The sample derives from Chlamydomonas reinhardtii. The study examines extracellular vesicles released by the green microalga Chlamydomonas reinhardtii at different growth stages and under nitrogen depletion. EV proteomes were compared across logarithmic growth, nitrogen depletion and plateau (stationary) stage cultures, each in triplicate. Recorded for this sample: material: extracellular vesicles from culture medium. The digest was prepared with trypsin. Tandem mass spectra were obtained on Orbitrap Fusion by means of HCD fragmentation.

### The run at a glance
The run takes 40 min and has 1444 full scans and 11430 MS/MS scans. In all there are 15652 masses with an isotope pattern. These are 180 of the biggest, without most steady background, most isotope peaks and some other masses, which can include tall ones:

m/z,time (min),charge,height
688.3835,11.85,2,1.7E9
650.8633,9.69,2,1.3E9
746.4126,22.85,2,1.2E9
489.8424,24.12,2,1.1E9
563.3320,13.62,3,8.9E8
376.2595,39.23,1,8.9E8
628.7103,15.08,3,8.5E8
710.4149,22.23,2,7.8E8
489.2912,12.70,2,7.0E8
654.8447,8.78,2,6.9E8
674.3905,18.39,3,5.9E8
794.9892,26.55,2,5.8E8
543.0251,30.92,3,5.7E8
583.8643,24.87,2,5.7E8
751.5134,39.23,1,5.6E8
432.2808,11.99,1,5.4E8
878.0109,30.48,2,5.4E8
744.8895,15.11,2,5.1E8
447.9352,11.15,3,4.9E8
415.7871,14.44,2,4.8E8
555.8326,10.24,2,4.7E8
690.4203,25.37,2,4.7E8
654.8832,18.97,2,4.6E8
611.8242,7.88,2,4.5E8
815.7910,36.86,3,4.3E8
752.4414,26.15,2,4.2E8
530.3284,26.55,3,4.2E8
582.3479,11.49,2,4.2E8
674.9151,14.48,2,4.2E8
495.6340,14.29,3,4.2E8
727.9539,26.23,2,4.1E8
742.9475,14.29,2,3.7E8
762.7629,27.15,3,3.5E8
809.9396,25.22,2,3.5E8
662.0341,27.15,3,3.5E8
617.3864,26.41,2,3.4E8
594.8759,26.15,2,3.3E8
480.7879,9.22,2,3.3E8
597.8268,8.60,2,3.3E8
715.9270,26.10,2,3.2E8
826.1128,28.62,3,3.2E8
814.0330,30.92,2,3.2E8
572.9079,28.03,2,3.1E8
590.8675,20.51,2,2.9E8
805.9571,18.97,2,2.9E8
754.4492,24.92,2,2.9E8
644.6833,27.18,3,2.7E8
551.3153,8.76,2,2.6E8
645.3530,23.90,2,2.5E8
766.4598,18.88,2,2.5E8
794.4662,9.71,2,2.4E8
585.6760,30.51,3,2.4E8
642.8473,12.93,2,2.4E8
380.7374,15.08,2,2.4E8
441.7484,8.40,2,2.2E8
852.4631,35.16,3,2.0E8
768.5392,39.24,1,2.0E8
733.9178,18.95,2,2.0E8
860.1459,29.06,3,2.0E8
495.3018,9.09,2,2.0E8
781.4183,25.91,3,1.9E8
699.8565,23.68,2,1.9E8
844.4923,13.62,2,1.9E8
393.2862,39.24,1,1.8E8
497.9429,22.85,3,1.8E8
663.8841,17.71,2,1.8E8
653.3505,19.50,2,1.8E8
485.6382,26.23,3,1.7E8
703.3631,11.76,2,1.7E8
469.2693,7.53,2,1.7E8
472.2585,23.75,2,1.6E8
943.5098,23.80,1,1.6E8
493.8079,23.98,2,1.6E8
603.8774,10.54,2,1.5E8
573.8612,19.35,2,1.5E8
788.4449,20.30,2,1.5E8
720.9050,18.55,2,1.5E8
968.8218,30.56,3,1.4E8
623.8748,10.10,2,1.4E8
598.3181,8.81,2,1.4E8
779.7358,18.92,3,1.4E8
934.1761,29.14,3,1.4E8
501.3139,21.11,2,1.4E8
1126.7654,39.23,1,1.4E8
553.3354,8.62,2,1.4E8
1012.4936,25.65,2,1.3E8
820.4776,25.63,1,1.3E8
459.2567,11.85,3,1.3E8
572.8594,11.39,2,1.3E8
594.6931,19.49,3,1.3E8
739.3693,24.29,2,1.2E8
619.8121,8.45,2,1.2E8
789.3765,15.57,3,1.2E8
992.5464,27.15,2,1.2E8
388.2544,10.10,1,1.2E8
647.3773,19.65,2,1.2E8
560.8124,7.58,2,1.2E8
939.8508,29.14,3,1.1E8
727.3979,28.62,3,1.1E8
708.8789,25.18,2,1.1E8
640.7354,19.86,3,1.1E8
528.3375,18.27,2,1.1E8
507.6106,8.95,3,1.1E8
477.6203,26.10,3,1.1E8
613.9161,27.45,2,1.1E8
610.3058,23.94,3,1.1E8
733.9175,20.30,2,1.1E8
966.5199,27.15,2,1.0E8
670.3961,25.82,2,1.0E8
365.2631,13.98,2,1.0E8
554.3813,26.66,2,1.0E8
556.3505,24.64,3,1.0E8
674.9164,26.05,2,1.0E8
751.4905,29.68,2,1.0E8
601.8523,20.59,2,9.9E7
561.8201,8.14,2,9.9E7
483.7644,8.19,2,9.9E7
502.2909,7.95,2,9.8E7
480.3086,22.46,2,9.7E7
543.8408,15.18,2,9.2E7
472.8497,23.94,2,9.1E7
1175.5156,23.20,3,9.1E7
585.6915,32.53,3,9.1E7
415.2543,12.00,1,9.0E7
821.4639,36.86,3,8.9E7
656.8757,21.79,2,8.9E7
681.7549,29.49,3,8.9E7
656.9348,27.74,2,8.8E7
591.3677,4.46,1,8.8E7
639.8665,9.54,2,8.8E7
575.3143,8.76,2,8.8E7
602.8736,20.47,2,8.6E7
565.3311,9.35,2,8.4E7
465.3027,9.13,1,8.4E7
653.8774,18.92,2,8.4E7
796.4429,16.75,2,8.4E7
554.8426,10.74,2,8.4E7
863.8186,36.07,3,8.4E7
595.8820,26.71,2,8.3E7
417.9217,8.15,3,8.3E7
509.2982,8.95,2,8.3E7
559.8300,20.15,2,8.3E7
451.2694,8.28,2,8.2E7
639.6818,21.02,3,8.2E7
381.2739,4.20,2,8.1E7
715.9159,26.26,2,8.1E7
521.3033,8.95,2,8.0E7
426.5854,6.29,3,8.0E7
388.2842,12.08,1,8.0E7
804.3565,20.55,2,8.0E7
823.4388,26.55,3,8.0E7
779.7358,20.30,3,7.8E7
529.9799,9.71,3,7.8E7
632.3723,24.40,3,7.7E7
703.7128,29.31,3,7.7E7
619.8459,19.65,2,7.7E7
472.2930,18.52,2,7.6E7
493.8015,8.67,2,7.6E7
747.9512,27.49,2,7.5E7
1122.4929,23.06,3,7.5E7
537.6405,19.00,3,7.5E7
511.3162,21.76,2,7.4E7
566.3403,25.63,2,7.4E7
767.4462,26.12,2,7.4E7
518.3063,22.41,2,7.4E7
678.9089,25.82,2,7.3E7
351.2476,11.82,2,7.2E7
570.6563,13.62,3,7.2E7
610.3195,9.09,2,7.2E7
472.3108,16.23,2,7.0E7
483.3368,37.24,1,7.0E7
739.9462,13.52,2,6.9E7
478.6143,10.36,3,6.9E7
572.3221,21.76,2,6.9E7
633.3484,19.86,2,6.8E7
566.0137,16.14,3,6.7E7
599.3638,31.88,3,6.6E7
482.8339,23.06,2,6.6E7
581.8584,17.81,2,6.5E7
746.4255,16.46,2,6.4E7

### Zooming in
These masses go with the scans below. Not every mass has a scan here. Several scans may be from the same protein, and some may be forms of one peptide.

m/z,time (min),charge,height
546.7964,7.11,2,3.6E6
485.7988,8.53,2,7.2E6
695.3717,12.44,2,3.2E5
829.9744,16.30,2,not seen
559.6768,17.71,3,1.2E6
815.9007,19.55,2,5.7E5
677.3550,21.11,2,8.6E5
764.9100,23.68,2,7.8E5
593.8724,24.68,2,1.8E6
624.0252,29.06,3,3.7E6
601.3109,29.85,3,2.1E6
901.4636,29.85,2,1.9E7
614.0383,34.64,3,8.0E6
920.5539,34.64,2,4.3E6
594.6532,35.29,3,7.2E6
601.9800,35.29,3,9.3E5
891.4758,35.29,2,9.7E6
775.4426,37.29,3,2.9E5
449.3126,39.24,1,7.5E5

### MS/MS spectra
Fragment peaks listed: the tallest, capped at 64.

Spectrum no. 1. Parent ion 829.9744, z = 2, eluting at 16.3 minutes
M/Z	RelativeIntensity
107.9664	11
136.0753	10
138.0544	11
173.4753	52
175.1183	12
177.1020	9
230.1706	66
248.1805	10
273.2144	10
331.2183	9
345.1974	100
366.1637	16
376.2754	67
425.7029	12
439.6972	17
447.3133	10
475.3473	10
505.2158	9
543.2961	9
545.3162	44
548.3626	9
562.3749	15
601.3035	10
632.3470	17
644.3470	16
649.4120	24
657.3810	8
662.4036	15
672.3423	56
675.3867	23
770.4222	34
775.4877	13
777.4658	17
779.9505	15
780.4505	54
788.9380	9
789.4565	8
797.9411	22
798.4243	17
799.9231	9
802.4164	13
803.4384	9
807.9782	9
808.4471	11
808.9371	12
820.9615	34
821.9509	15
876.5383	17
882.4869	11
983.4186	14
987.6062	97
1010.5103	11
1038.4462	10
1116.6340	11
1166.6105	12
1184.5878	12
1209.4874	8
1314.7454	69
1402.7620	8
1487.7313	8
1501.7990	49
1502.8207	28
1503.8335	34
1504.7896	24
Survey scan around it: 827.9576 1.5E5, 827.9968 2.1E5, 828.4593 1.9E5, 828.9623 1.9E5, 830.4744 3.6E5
Ions assigned: 376.2754 = y1 | 475.3473 = y2 | 562.3749 = y3 | 649.4120 = y4 | 777.4658 = y5 | 987.6062 = y7 | 1116.6340 = y8 | 1314.7454 = y10 | 345.1974 = b1 | 543.2961 = b3 | 672.3423 = b4 | 882.4869 = b6 | 1184.5878 = b9 | 1166.6105 = b9-H2O | 644.3470 = a4 | 820.9615 = prec-H2O++ | 230.1706 = cleaved tag
Likeliest peptide: [+229.1629]-DPTEPIQSSVK[+229.1629]
Probability: 99%
Source protein: ER membrane protein complex subunit 1 (CHLRE_01g042550v5, A0A2K3E7I4)

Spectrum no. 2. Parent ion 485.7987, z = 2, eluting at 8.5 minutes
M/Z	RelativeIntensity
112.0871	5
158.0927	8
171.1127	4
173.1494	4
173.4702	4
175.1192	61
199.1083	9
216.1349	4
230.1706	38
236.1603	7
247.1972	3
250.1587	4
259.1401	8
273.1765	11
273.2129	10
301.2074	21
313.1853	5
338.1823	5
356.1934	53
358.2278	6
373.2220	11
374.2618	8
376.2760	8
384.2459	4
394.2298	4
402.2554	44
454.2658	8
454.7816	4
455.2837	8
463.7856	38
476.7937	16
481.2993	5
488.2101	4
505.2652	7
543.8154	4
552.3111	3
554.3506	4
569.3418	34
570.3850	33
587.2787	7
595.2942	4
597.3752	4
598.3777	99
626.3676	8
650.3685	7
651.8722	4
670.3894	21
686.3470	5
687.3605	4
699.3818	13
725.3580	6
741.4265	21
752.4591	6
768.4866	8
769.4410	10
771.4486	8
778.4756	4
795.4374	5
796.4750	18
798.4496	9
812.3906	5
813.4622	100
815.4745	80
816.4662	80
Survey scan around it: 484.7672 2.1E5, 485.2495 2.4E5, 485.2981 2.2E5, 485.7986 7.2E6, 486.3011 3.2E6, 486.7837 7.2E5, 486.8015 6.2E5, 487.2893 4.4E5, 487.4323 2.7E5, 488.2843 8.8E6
Ions assigned: 175.1192 = y1 | 373.2220 = y3 | 569.3418 = y5 | 670.3894 = y6 | 301.2074 = b1 | 402.2554 = b2 | 598.3777 = b4 | 796.4750 = b6 | 158.0927 = y1-NH3 | 259.1401 = y2-NH3 | 356.1934 = y3-NH3 | 552.3111 = y5-NH3 | 384.2459 = b2-H2O | 481.2993 = b3-H2O | 273.2129 = a1 | 374.2618 = a2 | 570.3850 = a4 | 768.4866 = a6 | 476.7937 = prec-H2O++ | 171.1127 = TP-CO internal | 199.1083 = TP internal | 112.0871 = Imm-R-NH3 | 230.1706 = cleaved tag
Likeliest peptide: [+229.1629]-ATPVPTR
Probability: 90%
Source protein: methylmalonate-semialdehyde dehydrogenase (CoA acylating) (CHLRE_16g675650v5, A8J3L9)

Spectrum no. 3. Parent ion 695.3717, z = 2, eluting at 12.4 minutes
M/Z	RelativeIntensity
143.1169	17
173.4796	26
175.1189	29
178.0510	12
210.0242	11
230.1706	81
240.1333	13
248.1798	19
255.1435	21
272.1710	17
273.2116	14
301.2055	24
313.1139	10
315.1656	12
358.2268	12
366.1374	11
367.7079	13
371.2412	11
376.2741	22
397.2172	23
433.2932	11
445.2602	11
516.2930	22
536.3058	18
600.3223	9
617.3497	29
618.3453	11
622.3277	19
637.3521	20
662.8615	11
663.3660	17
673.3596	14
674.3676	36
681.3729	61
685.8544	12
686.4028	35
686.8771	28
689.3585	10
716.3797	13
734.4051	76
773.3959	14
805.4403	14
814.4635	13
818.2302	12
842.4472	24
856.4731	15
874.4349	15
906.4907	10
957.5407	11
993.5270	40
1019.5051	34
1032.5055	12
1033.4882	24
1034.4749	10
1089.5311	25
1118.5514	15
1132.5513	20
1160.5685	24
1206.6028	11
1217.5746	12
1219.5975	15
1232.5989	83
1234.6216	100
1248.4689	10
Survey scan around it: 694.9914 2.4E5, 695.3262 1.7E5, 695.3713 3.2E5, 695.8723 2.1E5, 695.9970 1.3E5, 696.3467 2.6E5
Ions assigned: 175.1189 = y1 | 272.1710 = y2 | 773.3959 = y7 | 874.4349 = y8 | 1089.5311 = y11 | 301.2055 = b1 | 516.2930 = b4 | 617.3497 = b5 | 1118.5514 = b10 | 255.1435 = y2-NH3 | 273.2116 = a1 | 663.3660 = prec-CH4SO++ | 230.1706 = cleaved tag
Likeliest peptide: [+229.1629]-AASGTM[+15.9949]PVGTPR
Probability: 40%
Source protein: Guanylate cyclase domain-containing protein (CHLRE_03g192450v5, A0A2K3DYE9), if the peptide is right

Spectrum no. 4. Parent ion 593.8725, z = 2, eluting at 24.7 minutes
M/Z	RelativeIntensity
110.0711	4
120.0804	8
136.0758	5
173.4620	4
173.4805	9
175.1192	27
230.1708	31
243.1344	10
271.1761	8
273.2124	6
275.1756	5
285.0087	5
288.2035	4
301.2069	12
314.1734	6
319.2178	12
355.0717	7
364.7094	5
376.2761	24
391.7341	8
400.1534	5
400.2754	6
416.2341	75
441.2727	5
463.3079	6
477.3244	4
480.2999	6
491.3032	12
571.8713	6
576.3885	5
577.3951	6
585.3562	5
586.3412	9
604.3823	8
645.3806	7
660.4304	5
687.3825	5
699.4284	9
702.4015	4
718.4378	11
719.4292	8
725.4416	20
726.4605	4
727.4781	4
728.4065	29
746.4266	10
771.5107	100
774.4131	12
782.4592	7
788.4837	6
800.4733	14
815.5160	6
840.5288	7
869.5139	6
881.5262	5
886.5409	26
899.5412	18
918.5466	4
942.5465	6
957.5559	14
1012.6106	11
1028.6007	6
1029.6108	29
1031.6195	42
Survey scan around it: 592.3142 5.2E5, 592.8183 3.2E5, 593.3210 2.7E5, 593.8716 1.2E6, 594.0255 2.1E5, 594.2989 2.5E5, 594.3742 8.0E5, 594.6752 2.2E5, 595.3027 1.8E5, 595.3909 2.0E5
Ions assigned: 175.1192 = y1 | 288.2035 = y2 | 771.5107 = y7 | 886.5409 = y8 | 301.2069 = b1 | 416.2341 = b2 | 586.3412 = b4 | 699.4284 = b5 | 800.4733 = b6 | 899.5412 = b7 | 271.1761 = y2-NH3 | 869.5139 = y8-NH3 | 782.4592 = b6-H2O | 881.5262 = b7-H2O | 273.2124 = a1 | 585.3562 = prec-NH3++ | 230.1708 = cleaved tag
Likeliest peptide: [+229.1629]-AN[+0.9840]GIITVLR
Probability: 99%
Source protein: Importin subunit alpha (CHLRE_02g094350v5, A0A2K3E1G3)

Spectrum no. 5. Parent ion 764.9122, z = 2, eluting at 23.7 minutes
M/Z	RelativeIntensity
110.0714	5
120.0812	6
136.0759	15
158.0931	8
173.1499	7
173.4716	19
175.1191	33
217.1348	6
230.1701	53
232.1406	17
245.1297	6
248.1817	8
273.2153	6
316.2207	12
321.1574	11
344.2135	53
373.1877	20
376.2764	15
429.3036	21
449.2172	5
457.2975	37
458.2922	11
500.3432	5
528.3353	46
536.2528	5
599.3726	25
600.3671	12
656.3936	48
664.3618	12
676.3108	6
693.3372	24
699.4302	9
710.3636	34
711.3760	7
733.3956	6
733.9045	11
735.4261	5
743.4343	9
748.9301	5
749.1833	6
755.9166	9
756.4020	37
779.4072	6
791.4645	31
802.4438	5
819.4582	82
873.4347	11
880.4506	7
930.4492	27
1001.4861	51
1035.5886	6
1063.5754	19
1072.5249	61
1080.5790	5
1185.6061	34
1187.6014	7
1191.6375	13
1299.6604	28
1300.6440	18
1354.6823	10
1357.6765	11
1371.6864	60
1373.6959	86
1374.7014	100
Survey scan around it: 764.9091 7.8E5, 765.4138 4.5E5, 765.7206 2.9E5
Ions assigned: 175.1191 = y1 | 710.3636 = y5 | 873.4347 = y6 | 930.4492 = y7 | 1001.4861 = y8 | 1072.5249 = y9 | 1185.6061 = y10 | 344.2135 = b1 | 457.2975 = b2 | 528.3353 = b3 | 599.3726 = b4 | 656.3936 = b5 | 819.4582 = b6 | 1063.5754 = b8 | 1191.6375 = b9 | 158.0931 = y1-NH3 | 321.1574 = y2-NH3 | 449.2172 = y3-NH3 | 693.3372 = y5-NH3 | 316.2207 = a1 | 429.3036 = a2 | 500.3432 = a3 | 791.4645 = a6 | 1035.5886 = a8 | 756.4020 = prec-NH3++ | 217.1348 = PF-CO internal | 245.1297 = PF internal | 373.1877 = PFQ internal | 536.2528 = YPFQ internal | 120.0812 = Imm-F | 136.0759 = Imm-Y | 230.1701 = cleaved tag
Likeliest peptide: [+229.1629]-NLAAGYPFQYR
Probability: 99%
Source protein: C-type lectin domain-containing protein (CHLRE_01g002861v5, A0A2K3E4Z2)

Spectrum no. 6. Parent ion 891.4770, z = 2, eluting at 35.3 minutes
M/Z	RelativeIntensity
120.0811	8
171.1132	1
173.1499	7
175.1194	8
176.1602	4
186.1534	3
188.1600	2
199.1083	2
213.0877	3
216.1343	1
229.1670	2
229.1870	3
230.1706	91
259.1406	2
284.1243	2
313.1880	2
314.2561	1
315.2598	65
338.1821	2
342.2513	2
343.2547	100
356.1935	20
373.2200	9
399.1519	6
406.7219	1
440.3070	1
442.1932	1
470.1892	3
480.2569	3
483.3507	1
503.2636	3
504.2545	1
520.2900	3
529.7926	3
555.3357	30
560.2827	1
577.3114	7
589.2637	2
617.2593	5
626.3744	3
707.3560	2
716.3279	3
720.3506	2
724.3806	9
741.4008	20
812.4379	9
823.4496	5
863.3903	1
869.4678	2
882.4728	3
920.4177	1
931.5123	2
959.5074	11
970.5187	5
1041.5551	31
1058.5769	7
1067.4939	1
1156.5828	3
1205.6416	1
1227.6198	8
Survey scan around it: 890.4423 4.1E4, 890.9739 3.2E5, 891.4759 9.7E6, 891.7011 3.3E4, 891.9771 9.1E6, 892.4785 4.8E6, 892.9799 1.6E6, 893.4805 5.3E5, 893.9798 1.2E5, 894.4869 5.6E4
Ions assigned: 175.1194 = y1 | 373.2200 = y3 | 520.2900 = y4 | 577.3114 = y5 | 724.3806 = y6 | 823.4496 = y7 | 970.5187 = y8 | 1041.5551 = y9 | 1156.5828 = y10 | 1227.6198 = y11 | 720.3506 = y13++ | 343.2547 = b1 | 440.3070 = b2 | 555.3357 = b3 | 626.3744 = b4 | 741.4008 = b5 | 812.4379 = b6 | 959.5074 = b7 | 1058.5769 = b8 | 1205.6416 = b9 | 259.1406 = y2-NH3 | 356.1935 = y3-NH3 | 503.2636 = y4-NH3 | 560.2827 = y5-NH3 | 707.3560 = y6-NH3 | 315.2598 = a1 | 931.5123 = a7 | 882.4728 = prec-H2O++ | 171.1132 = PT-CO internal | 199.1083 = PT internal | 213.0877 = PD internal | 284.1243 = PDA internal | 399.1519 = PDAD internal | 470.1892 = PDADA internal | 617.2593 = PDADAF internal | 120.0811 = Imm-F | 230.1706 = cleaved tag
Likeliest peptide: [+229.1629]-LPDADAFVFGFPTR
Probability: 99%
Source protein: NAD(P)H dehydrogenase (quinone) (CHLRE_10g456000v5, A8I0H0)

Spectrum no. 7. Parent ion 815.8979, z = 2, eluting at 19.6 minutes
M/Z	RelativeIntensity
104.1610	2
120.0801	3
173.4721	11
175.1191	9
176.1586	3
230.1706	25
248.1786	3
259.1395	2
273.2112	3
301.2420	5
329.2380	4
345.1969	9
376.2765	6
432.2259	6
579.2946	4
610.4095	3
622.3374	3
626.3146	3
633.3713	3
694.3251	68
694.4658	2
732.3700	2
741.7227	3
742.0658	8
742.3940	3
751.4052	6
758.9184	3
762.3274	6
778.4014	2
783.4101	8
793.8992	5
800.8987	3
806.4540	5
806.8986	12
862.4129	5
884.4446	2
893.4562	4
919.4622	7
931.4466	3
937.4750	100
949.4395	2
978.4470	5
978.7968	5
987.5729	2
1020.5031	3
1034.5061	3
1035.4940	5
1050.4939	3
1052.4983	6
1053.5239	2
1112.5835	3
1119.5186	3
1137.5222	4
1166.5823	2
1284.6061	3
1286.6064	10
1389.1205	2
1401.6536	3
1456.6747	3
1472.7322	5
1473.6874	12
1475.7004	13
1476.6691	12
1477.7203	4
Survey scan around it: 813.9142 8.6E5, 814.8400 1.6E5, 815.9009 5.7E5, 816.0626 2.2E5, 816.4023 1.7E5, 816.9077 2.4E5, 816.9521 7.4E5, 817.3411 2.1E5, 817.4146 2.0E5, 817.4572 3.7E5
Ions assigned: 175.1191 = y1 | 937.4750 = y9 | 1052.4983 = y10 | 1286.6064 = y12 | 345.1969 = b1 | 432.2259 = b2 | 579.2946 = b3 | 694.3251 = b4 | 862.4129 = b6 | 949.4395 = b7 | 1050.4939 = b8 | 1137.5222 = b9 | 1284.6061 = b10 | 1456.6747 = b12 | 259.1395 = y2-NH3 | 919.4622 = y9-H2O | 931.4466 = b7-H2O | 1119.5186 = b9-H2O | 806.8986 = prec-H2O++ | 120.0801 = Imm-F | 230.1706 = cleaved tag
Likeliest peptide: [+229.1629]-DSFDPASTSFATR
Probability: 99%
Source protein: Uncharacterized protein (CHLRE_03g157100v5, A0A2K3DW44)

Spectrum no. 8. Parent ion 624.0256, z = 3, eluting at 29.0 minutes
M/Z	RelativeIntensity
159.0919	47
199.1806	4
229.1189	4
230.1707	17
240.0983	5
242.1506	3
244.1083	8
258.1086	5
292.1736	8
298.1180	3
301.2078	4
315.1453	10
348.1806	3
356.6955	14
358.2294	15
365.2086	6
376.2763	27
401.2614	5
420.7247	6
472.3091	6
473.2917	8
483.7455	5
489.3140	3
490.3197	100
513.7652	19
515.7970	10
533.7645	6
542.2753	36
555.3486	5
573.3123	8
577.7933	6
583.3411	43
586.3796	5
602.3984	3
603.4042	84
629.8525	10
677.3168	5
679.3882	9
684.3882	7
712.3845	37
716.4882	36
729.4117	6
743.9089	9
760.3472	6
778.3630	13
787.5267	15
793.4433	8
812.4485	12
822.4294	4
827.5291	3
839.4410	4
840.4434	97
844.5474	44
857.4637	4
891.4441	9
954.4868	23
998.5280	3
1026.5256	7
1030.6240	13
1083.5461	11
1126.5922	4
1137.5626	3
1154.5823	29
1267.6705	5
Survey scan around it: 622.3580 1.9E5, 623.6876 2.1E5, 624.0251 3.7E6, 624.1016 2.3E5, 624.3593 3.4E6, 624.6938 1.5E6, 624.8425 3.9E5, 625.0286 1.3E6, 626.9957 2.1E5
Ions assigned: 376.2763 = y1 | 490.3197 = y2 | 603.4042 = y3 | 716.4882 = y4 | 787.5267 = y5 | 844.5474 = y6 | 1030.6240 = y7 | 301.2078 = b1 | 358.2294 = b2 | 583.3411 = b4 | 712.3845 = b5 | 840.4434 = b6 | 1026.5256 = b7 | 1083.5461 = b8 | 1154.5823 = b9 | 1267.6705 = b10 | 472.3091 = y2-H2O | 473.2917 = y2-NH3 | 586.3796 = y3-NH3 | 822.4294 = b6-H2O | 1137.5626 = b9-NH3 | 555.3486 = a4 | 684.3882 = a5 | 812.4485 = a6 | 998.5280 = a7 | 1126.5922 = a9 | 240.0983 = QE-H2O internal | 242.1506 = GAL internal | 244.1083 = WG internal | 258.1086 = QE internal | 315.1453 = QW internal | 159.0919 = Imm-W | 230.1707 = cleaved tag
Likeliest peptide: [+229.1629]-AGPQEQWGALLNK[+229.1629]
Probability: 99%
Source protein: Flagellar associated protein (CHLRE_12g544450v5, A0A2K3D6N5)

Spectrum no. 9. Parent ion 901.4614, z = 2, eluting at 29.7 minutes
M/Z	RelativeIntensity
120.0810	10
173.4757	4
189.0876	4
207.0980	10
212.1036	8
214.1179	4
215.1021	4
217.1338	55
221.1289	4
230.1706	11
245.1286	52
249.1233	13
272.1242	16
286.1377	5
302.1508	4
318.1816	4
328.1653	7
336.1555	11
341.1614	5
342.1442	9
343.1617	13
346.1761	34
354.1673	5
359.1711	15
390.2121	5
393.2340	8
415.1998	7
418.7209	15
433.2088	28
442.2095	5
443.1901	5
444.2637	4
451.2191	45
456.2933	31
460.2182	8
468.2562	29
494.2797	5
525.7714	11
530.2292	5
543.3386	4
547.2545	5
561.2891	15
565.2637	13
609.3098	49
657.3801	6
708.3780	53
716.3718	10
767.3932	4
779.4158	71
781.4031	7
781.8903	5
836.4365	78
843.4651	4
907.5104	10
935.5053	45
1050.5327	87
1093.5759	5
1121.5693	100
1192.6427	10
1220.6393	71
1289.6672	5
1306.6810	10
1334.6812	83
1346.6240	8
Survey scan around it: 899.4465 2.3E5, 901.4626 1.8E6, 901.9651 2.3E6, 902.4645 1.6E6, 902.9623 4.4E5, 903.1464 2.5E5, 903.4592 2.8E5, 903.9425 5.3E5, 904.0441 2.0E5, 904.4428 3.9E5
Ions assigned: 456.2933 = y4 | 444.2637 = b2 | 543.3386 = b3 | 657.3801 = b4 | 843.4651 = b5 | 1346.6240 = b9 | 230.1706 = cleaved tag
Likeliest peptide: [+229.1629]-DVVNWIC[+57.0215]DDPAIR
Probability: 90%
Source protein: methylmalonate-semialdehyde dehydrogenase (CoA acylating) (CHLRE_16g675650v5, A8J3L9)

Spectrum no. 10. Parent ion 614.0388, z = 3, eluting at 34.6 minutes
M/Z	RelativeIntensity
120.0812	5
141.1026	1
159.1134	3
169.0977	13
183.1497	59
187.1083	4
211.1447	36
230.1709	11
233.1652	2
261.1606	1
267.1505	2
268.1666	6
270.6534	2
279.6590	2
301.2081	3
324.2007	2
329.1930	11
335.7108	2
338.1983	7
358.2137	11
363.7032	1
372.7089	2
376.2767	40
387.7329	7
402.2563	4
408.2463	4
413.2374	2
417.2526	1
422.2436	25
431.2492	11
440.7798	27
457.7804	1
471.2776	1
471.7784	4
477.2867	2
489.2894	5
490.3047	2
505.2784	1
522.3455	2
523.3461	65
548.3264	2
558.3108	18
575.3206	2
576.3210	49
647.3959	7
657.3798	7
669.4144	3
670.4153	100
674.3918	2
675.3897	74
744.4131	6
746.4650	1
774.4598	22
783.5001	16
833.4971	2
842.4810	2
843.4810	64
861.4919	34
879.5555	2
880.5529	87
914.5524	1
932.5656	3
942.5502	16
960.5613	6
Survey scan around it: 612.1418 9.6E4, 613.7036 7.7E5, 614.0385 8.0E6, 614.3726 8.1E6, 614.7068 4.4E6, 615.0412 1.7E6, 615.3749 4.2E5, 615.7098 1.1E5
Ions assigned: 376.2767 = y1 | 523.3461 = y2 | 670.4153 = y3 | 335.7108 = y3++ | 783.5001 = y4 | 880.5529 = y5 | 440.7798 = y5++ | 301.2081 = b1 | 402.2563 = b2 | 489.2894 = b3 | 576.3210 = b4 | 675.3897 = b5 | 774.4598 = b6 | 861.4919 = b7 | 960.5613 = b8 | 471.2776 = b3-H2O | 558.3108 = b4-H2O | 657.3798 = b5-H2O | 843.4810 = b7-H2O | 942.5502 = b8-H2O | 548.3264 = a4 | 647.3959 = a5 | 746.4650 = a6 | 833.4971 = a7 | 932.5656 = a8 | 159.1134 = SV-CO internal | 169.0977 = SV-H2O internal | 183.1497 = PI-CO internal | 187.1083 = SV internal | 211.1447 = PI internal | 233.1652 = IF-CO internal | 261.1606 = IF internal | 358.2137 = PIF internal | 120.0812 = Imm-F | 230.1709 = cleaved tag
Likeliest peptide: [+229.1629]-ATSSVVSVPIFFK[+229.1629]
Probability: 99%
Source protein: Flagellar associated protein (CHLRE_12g544450v5, A0A2K3D6N5)

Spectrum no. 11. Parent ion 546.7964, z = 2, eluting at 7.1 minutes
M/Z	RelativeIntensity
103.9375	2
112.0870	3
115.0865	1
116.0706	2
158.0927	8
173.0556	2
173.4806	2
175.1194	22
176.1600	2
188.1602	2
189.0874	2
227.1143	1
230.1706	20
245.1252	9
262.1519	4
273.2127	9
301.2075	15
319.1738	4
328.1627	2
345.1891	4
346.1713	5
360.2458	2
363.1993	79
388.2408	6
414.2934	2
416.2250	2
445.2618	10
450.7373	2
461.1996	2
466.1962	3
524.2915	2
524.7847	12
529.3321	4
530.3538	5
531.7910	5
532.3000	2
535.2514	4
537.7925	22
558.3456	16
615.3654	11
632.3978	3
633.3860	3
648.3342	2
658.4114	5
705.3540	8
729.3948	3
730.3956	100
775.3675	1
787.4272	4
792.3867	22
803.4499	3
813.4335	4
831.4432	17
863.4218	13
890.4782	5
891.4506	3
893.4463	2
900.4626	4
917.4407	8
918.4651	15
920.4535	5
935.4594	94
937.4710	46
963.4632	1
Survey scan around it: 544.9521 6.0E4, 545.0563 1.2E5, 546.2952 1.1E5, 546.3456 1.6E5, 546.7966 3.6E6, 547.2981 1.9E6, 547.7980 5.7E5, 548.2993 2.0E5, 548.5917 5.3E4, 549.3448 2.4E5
Ions assigned: 175.1194 = y1 | 262.1519 = y2 | 363.1993 = y3 | 535.2514 = y5 | 648.3342 = y6 | 705.3540 = y7 | 792.3867 = y8 | 301.2075 = b1 | 388.2408 = b2 | 445.2618 = b3 | 558.3456 = b4 | 615.3654 = b5 | 730.3956 = b6 | 831.4432 = b7 | 158.0927 = y1-NH3 | 245.1252 = y2-NH3 | 345.1891 = y3-H2O | 346.1713 = y3-NH3 | 461.1996 = y4-NH3 | 775.3675 = y8-NH3 | 813.4335 = b7-H2O | 900.4626 = b8-H2O | 273.2127 = a1 | 360.2458 = a2 | 530.3538 = a4 | 803.4499 = a7 | 537.7925 = prec-H2O++ | 173.0556 = GD internal | 189.0874 = TS internal | 112.0870 = Imm-R-NH3 | 230.1706 = cleaved tag
Likeliest peptide: [+229.1629]-ASGLGDTSR
Probability: 99%
Source protein: Uncharacterized protein (CHLRE_03g197300v5, A0A2K3DYT9)

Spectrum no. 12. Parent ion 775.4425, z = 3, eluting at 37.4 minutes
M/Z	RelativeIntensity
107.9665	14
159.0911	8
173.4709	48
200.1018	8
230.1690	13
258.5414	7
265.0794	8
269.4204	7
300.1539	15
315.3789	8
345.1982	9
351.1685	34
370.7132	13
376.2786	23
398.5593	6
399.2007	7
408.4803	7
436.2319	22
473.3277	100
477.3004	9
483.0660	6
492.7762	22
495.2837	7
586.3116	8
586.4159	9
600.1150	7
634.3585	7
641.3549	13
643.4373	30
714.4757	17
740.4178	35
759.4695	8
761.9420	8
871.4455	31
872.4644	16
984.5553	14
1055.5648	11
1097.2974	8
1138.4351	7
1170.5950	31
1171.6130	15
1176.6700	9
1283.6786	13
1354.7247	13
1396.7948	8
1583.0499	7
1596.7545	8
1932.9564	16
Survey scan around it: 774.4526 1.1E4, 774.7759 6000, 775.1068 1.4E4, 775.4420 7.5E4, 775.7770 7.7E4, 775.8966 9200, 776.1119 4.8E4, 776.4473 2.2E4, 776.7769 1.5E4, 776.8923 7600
Ions assigned: 376.2786 = y1 | 473.3277 = y2 | 586.4159 = y3 | 643.4373 = y4 | 714.4757 = y5 | 345.1982 = b1 | 641.3549 = b5 | 740.4178 = b6 | 871.4455 = b7 | 984.5553 = b8 | 1055.5648 = b9 | 1170.5950 = b10 | 1283.6786 = b11 | 1354.7247 = b12 | 200.1018 = AQ internal | 300.1539 = LAD internal | 399.2007 = AQQA internal | 230.1690 = cleaved tag
Likeliest peptide: [+229.1629]-DPGAAVMLADLAQQAGLPK[+229.1629]
Probability: 99%
Source protein: methylmalonate-semialdehyde dehydrogenase (CoA acylating) (CHLRE_16g675650v5, A8J3L9)

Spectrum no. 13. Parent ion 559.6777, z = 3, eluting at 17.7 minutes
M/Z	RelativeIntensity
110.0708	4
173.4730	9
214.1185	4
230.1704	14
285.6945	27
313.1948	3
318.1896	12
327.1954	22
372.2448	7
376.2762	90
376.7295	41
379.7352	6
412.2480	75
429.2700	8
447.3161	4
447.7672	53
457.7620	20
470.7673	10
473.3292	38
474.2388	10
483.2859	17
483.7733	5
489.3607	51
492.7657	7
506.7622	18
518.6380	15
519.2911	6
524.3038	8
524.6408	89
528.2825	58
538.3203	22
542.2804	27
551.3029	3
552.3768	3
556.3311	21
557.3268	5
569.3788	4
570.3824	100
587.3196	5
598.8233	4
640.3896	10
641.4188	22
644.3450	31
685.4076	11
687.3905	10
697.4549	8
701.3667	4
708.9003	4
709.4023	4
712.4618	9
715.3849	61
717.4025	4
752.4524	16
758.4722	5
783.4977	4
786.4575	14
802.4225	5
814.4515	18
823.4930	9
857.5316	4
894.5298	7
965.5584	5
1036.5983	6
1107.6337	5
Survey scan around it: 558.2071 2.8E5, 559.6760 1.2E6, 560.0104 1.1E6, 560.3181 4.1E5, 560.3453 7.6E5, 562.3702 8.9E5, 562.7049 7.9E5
Ions assigned: 376.2762 = y1 | 473.3292 = y2 | 570.3824 = y3 | 285.6945 = y3++ | 641.4188 = y4 | 712.4618 = y5 | 783.4977 = y6 | 372.2448 = b2 | 556.3311 = b4 | 752.4524 = b6 | 823.4930 = b7 | 894.5298 = b8 | 965.5584 = b9 | 1036.5983 = b10 | 1107.6337 = b11 | 538.3203 = b4-H2O | 214.1185 = AAA internal | 230.1704 = cleaved tag
Likeliest peptide: [+229.1629]-AAPSPVAAAAAPPK[+229.1629]
Probability: 99%
Source protein: methylmalonate-semialdehyde dehydrogenase (CoA acylating) (CHLRE_16g675650v5, A8J3L9)

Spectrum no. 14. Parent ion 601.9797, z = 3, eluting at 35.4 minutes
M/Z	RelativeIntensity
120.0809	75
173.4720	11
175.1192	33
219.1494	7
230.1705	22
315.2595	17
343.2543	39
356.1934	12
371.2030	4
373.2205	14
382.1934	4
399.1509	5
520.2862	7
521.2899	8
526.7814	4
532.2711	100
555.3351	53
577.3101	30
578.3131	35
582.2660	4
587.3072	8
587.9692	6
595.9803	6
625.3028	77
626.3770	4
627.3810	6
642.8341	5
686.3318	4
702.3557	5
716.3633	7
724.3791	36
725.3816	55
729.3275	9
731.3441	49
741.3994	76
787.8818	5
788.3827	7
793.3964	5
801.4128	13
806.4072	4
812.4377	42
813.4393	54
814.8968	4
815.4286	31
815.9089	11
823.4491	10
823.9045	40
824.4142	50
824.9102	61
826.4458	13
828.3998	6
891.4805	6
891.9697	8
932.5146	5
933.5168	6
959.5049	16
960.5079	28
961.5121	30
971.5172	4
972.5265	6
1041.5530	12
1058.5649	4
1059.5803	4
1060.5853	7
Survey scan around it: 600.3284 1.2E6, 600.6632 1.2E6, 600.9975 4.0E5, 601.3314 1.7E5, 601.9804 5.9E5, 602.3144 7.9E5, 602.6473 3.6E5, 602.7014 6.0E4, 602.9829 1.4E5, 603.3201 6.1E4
Ions assigned: nothing assigned
Likeliest peptide: unknown

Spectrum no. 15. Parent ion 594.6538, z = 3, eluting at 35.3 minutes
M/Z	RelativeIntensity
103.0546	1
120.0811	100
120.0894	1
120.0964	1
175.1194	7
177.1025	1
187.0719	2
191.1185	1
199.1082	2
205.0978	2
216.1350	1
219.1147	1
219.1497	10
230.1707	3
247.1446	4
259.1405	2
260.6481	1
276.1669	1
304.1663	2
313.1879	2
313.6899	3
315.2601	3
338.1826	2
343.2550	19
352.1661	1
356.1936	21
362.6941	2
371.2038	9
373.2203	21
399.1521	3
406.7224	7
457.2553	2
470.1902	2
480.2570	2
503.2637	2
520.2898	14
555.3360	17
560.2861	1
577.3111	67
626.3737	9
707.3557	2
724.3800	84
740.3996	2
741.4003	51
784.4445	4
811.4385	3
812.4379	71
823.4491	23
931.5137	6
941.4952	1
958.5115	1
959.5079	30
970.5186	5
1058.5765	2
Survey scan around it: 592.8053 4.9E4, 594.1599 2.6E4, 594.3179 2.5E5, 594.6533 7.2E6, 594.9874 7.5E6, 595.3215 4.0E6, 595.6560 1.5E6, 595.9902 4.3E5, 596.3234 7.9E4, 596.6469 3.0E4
Same neutral mass as scan 6, in a different charge state and at about the same time. Recurring here: scan 6's b8, y1, y3, y4, y5, y6, y7 and y8.
Ions assigned: 175.1194 = y1 | 276.1669 = y2 | 373.2203 = y3 | 520.2898 = y4 | 260.6481 = y4++ | 577.3111 = y5 | 724.3800 = y6 | 362.6941 = y6++ | 823.4491 = y7 | 970.5186 = y8 | 343.2550 = b1 | 555.3360 = b3 | 626.3737 = b4 | 741.4003 = b5 | 812.4379 = b6 | 959.5079 = b7 | 1058.5765 = b8 | 259.1405 = y2-NH3 | 356.1936 = y3-NH3 | 503.2637 = y4-NH3 | 560.2861 = y5-NH3 | 707.3557 = y6-NH3 | 941.4952 = b7-H2O | 315.2601 = a1 | 784.4445 = a6 | 931.5137 = a7 | 177.1025 = FG-CO internal | 187.0719 = DA internal | 191.1185 = AF-CO internal | 199.1082 = PT internal | 205.0978 = FG internal | 219.1147 = AF internal | 219.1497 = FV-CO internal | 247.1446 = FV internal | 304.1663 = VFG internal | 352.1661 = FGF internal | 399.1521 = PDAD internal | 470.1902 = PDADA internal | 120.0811 = Imm-F | 230.1707 = cleaved tag
Likeliest peptide: [+229.1629]-LPDADAFVFGFPTR
Probability: 99%
Source protein: NAD(P)H dehydrogenase (quinone) (CHLRE_10g456000v5, A8I0H0)

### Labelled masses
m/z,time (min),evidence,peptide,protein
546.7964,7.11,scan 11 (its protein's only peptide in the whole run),[+229.1629]-ASGLGDTSR,Uncharacterized protein (A0A2K3DYT9) (rests on one peptide)
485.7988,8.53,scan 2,[+229.1629]-ATPVPTR,methylmalonate-semialdehyde dehydrogenase (CoA acylating) (A8J3L9)
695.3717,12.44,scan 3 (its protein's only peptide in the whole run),[+229.1629]-AASGTM[+15.9949]PVGTPR (only a guess),"Guanylate cyclase domain-containing protein (A0A2K3DYE9), if the peptide is right (rests on one peptide)"
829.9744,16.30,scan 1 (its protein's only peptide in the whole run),[+229.1629]-DPTEPIQSSVK[+229.1629],ER membrane protein complex subunit 1 (A0A2K3E7I4) (rests on one peptide)
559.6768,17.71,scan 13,[+229.1629]-AAPSPVAAAAAPPK[+229.1629],methylmalonate-semialdehyde dehydrogenase (CoA acylating) (A8J3L9)
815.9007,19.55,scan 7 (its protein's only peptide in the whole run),[+229.1629]-DSFDPASTSFATR,Uncharacterized protein (A0A2K3DW44) (rests on one peptide)
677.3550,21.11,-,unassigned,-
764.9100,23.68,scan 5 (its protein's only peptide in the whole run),[+229.1629]-NLAAGYPFQYR,C-type lectin domain-containing protein (A0A2K3E4Z2) (rests on one peptide)
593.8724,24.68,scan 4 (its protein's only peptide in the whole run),[+229.1629]-AN[+0.9840]GIITVLR,Importin subunit alpha (A0A2K3E1G3) (rests on one peptide)
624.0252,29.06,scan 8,[+229.1629]-AGPQEQWGALLNK[+229.1629],Flagellar associated protein (A0A2K3D6N5)
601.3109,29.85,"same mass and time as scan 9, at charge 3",[+229.1629]-DVVNWIC[+57.0215]DDPAIR,methylmalonate-semialdehyde dehydrogenase (CoA acylating) (A8J3L9)
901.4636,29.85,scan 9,[+229.1629]-DVVNWIC[+57.0215]DDPAIR,methylmalonate-semialdehyde dehydrogenase (CoA acylating) (A8J3L9)
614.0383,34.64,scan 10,[+229.1629]-ATSSVVSVPIFFK[+229.1629],Flagellar associated protein (A0A2K3D6N5)
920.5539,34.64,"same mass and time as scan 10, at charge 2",[+229.1629]-ATSSVVSVPIFFK[+229.1629],Flagellar associated protein (A0A2K3D6N5)
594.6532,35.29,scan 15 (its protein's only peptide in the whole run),[+229.1629]-LPDADAFVFGFPTR,NAD(P)H dehydrogenase (quinone) (A8I0H0) (rests on one peptide)
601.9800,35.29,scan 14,unassigned,-
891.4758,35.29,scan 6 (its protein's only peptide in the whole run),[+229.1629]-LPDADAFVFGFPTR,NAD(P)H dehydrogenase (quinone) (A8I0H0) (rests on one peptide)
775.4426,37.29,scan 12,[+229.1629]-DPGAAVMLADLAQQAGLPK[+229.1629],methylmalonate-semialdehyde dehydrogenase (CoA acylating) (A8J3L9)
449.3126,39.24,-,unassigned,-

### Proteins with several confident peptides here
- Scans 2, 9, 12 and 13: 4 peptides of methylmalonate-semialdehyde dehydrogenase (CoA acylating) (CHLRE_16g675650v5, A8J3L9). These scans cover residues 22-35, 91-97, 210-228 and 239-251 of its 553 residues.
- Scans 8 and 10: 2 peptides of Flagellar associated protein (CHLRE_12g544450v5, A0A2K3D6N5). These scans cover residues 219-231 and 632-644 of its 784 residues.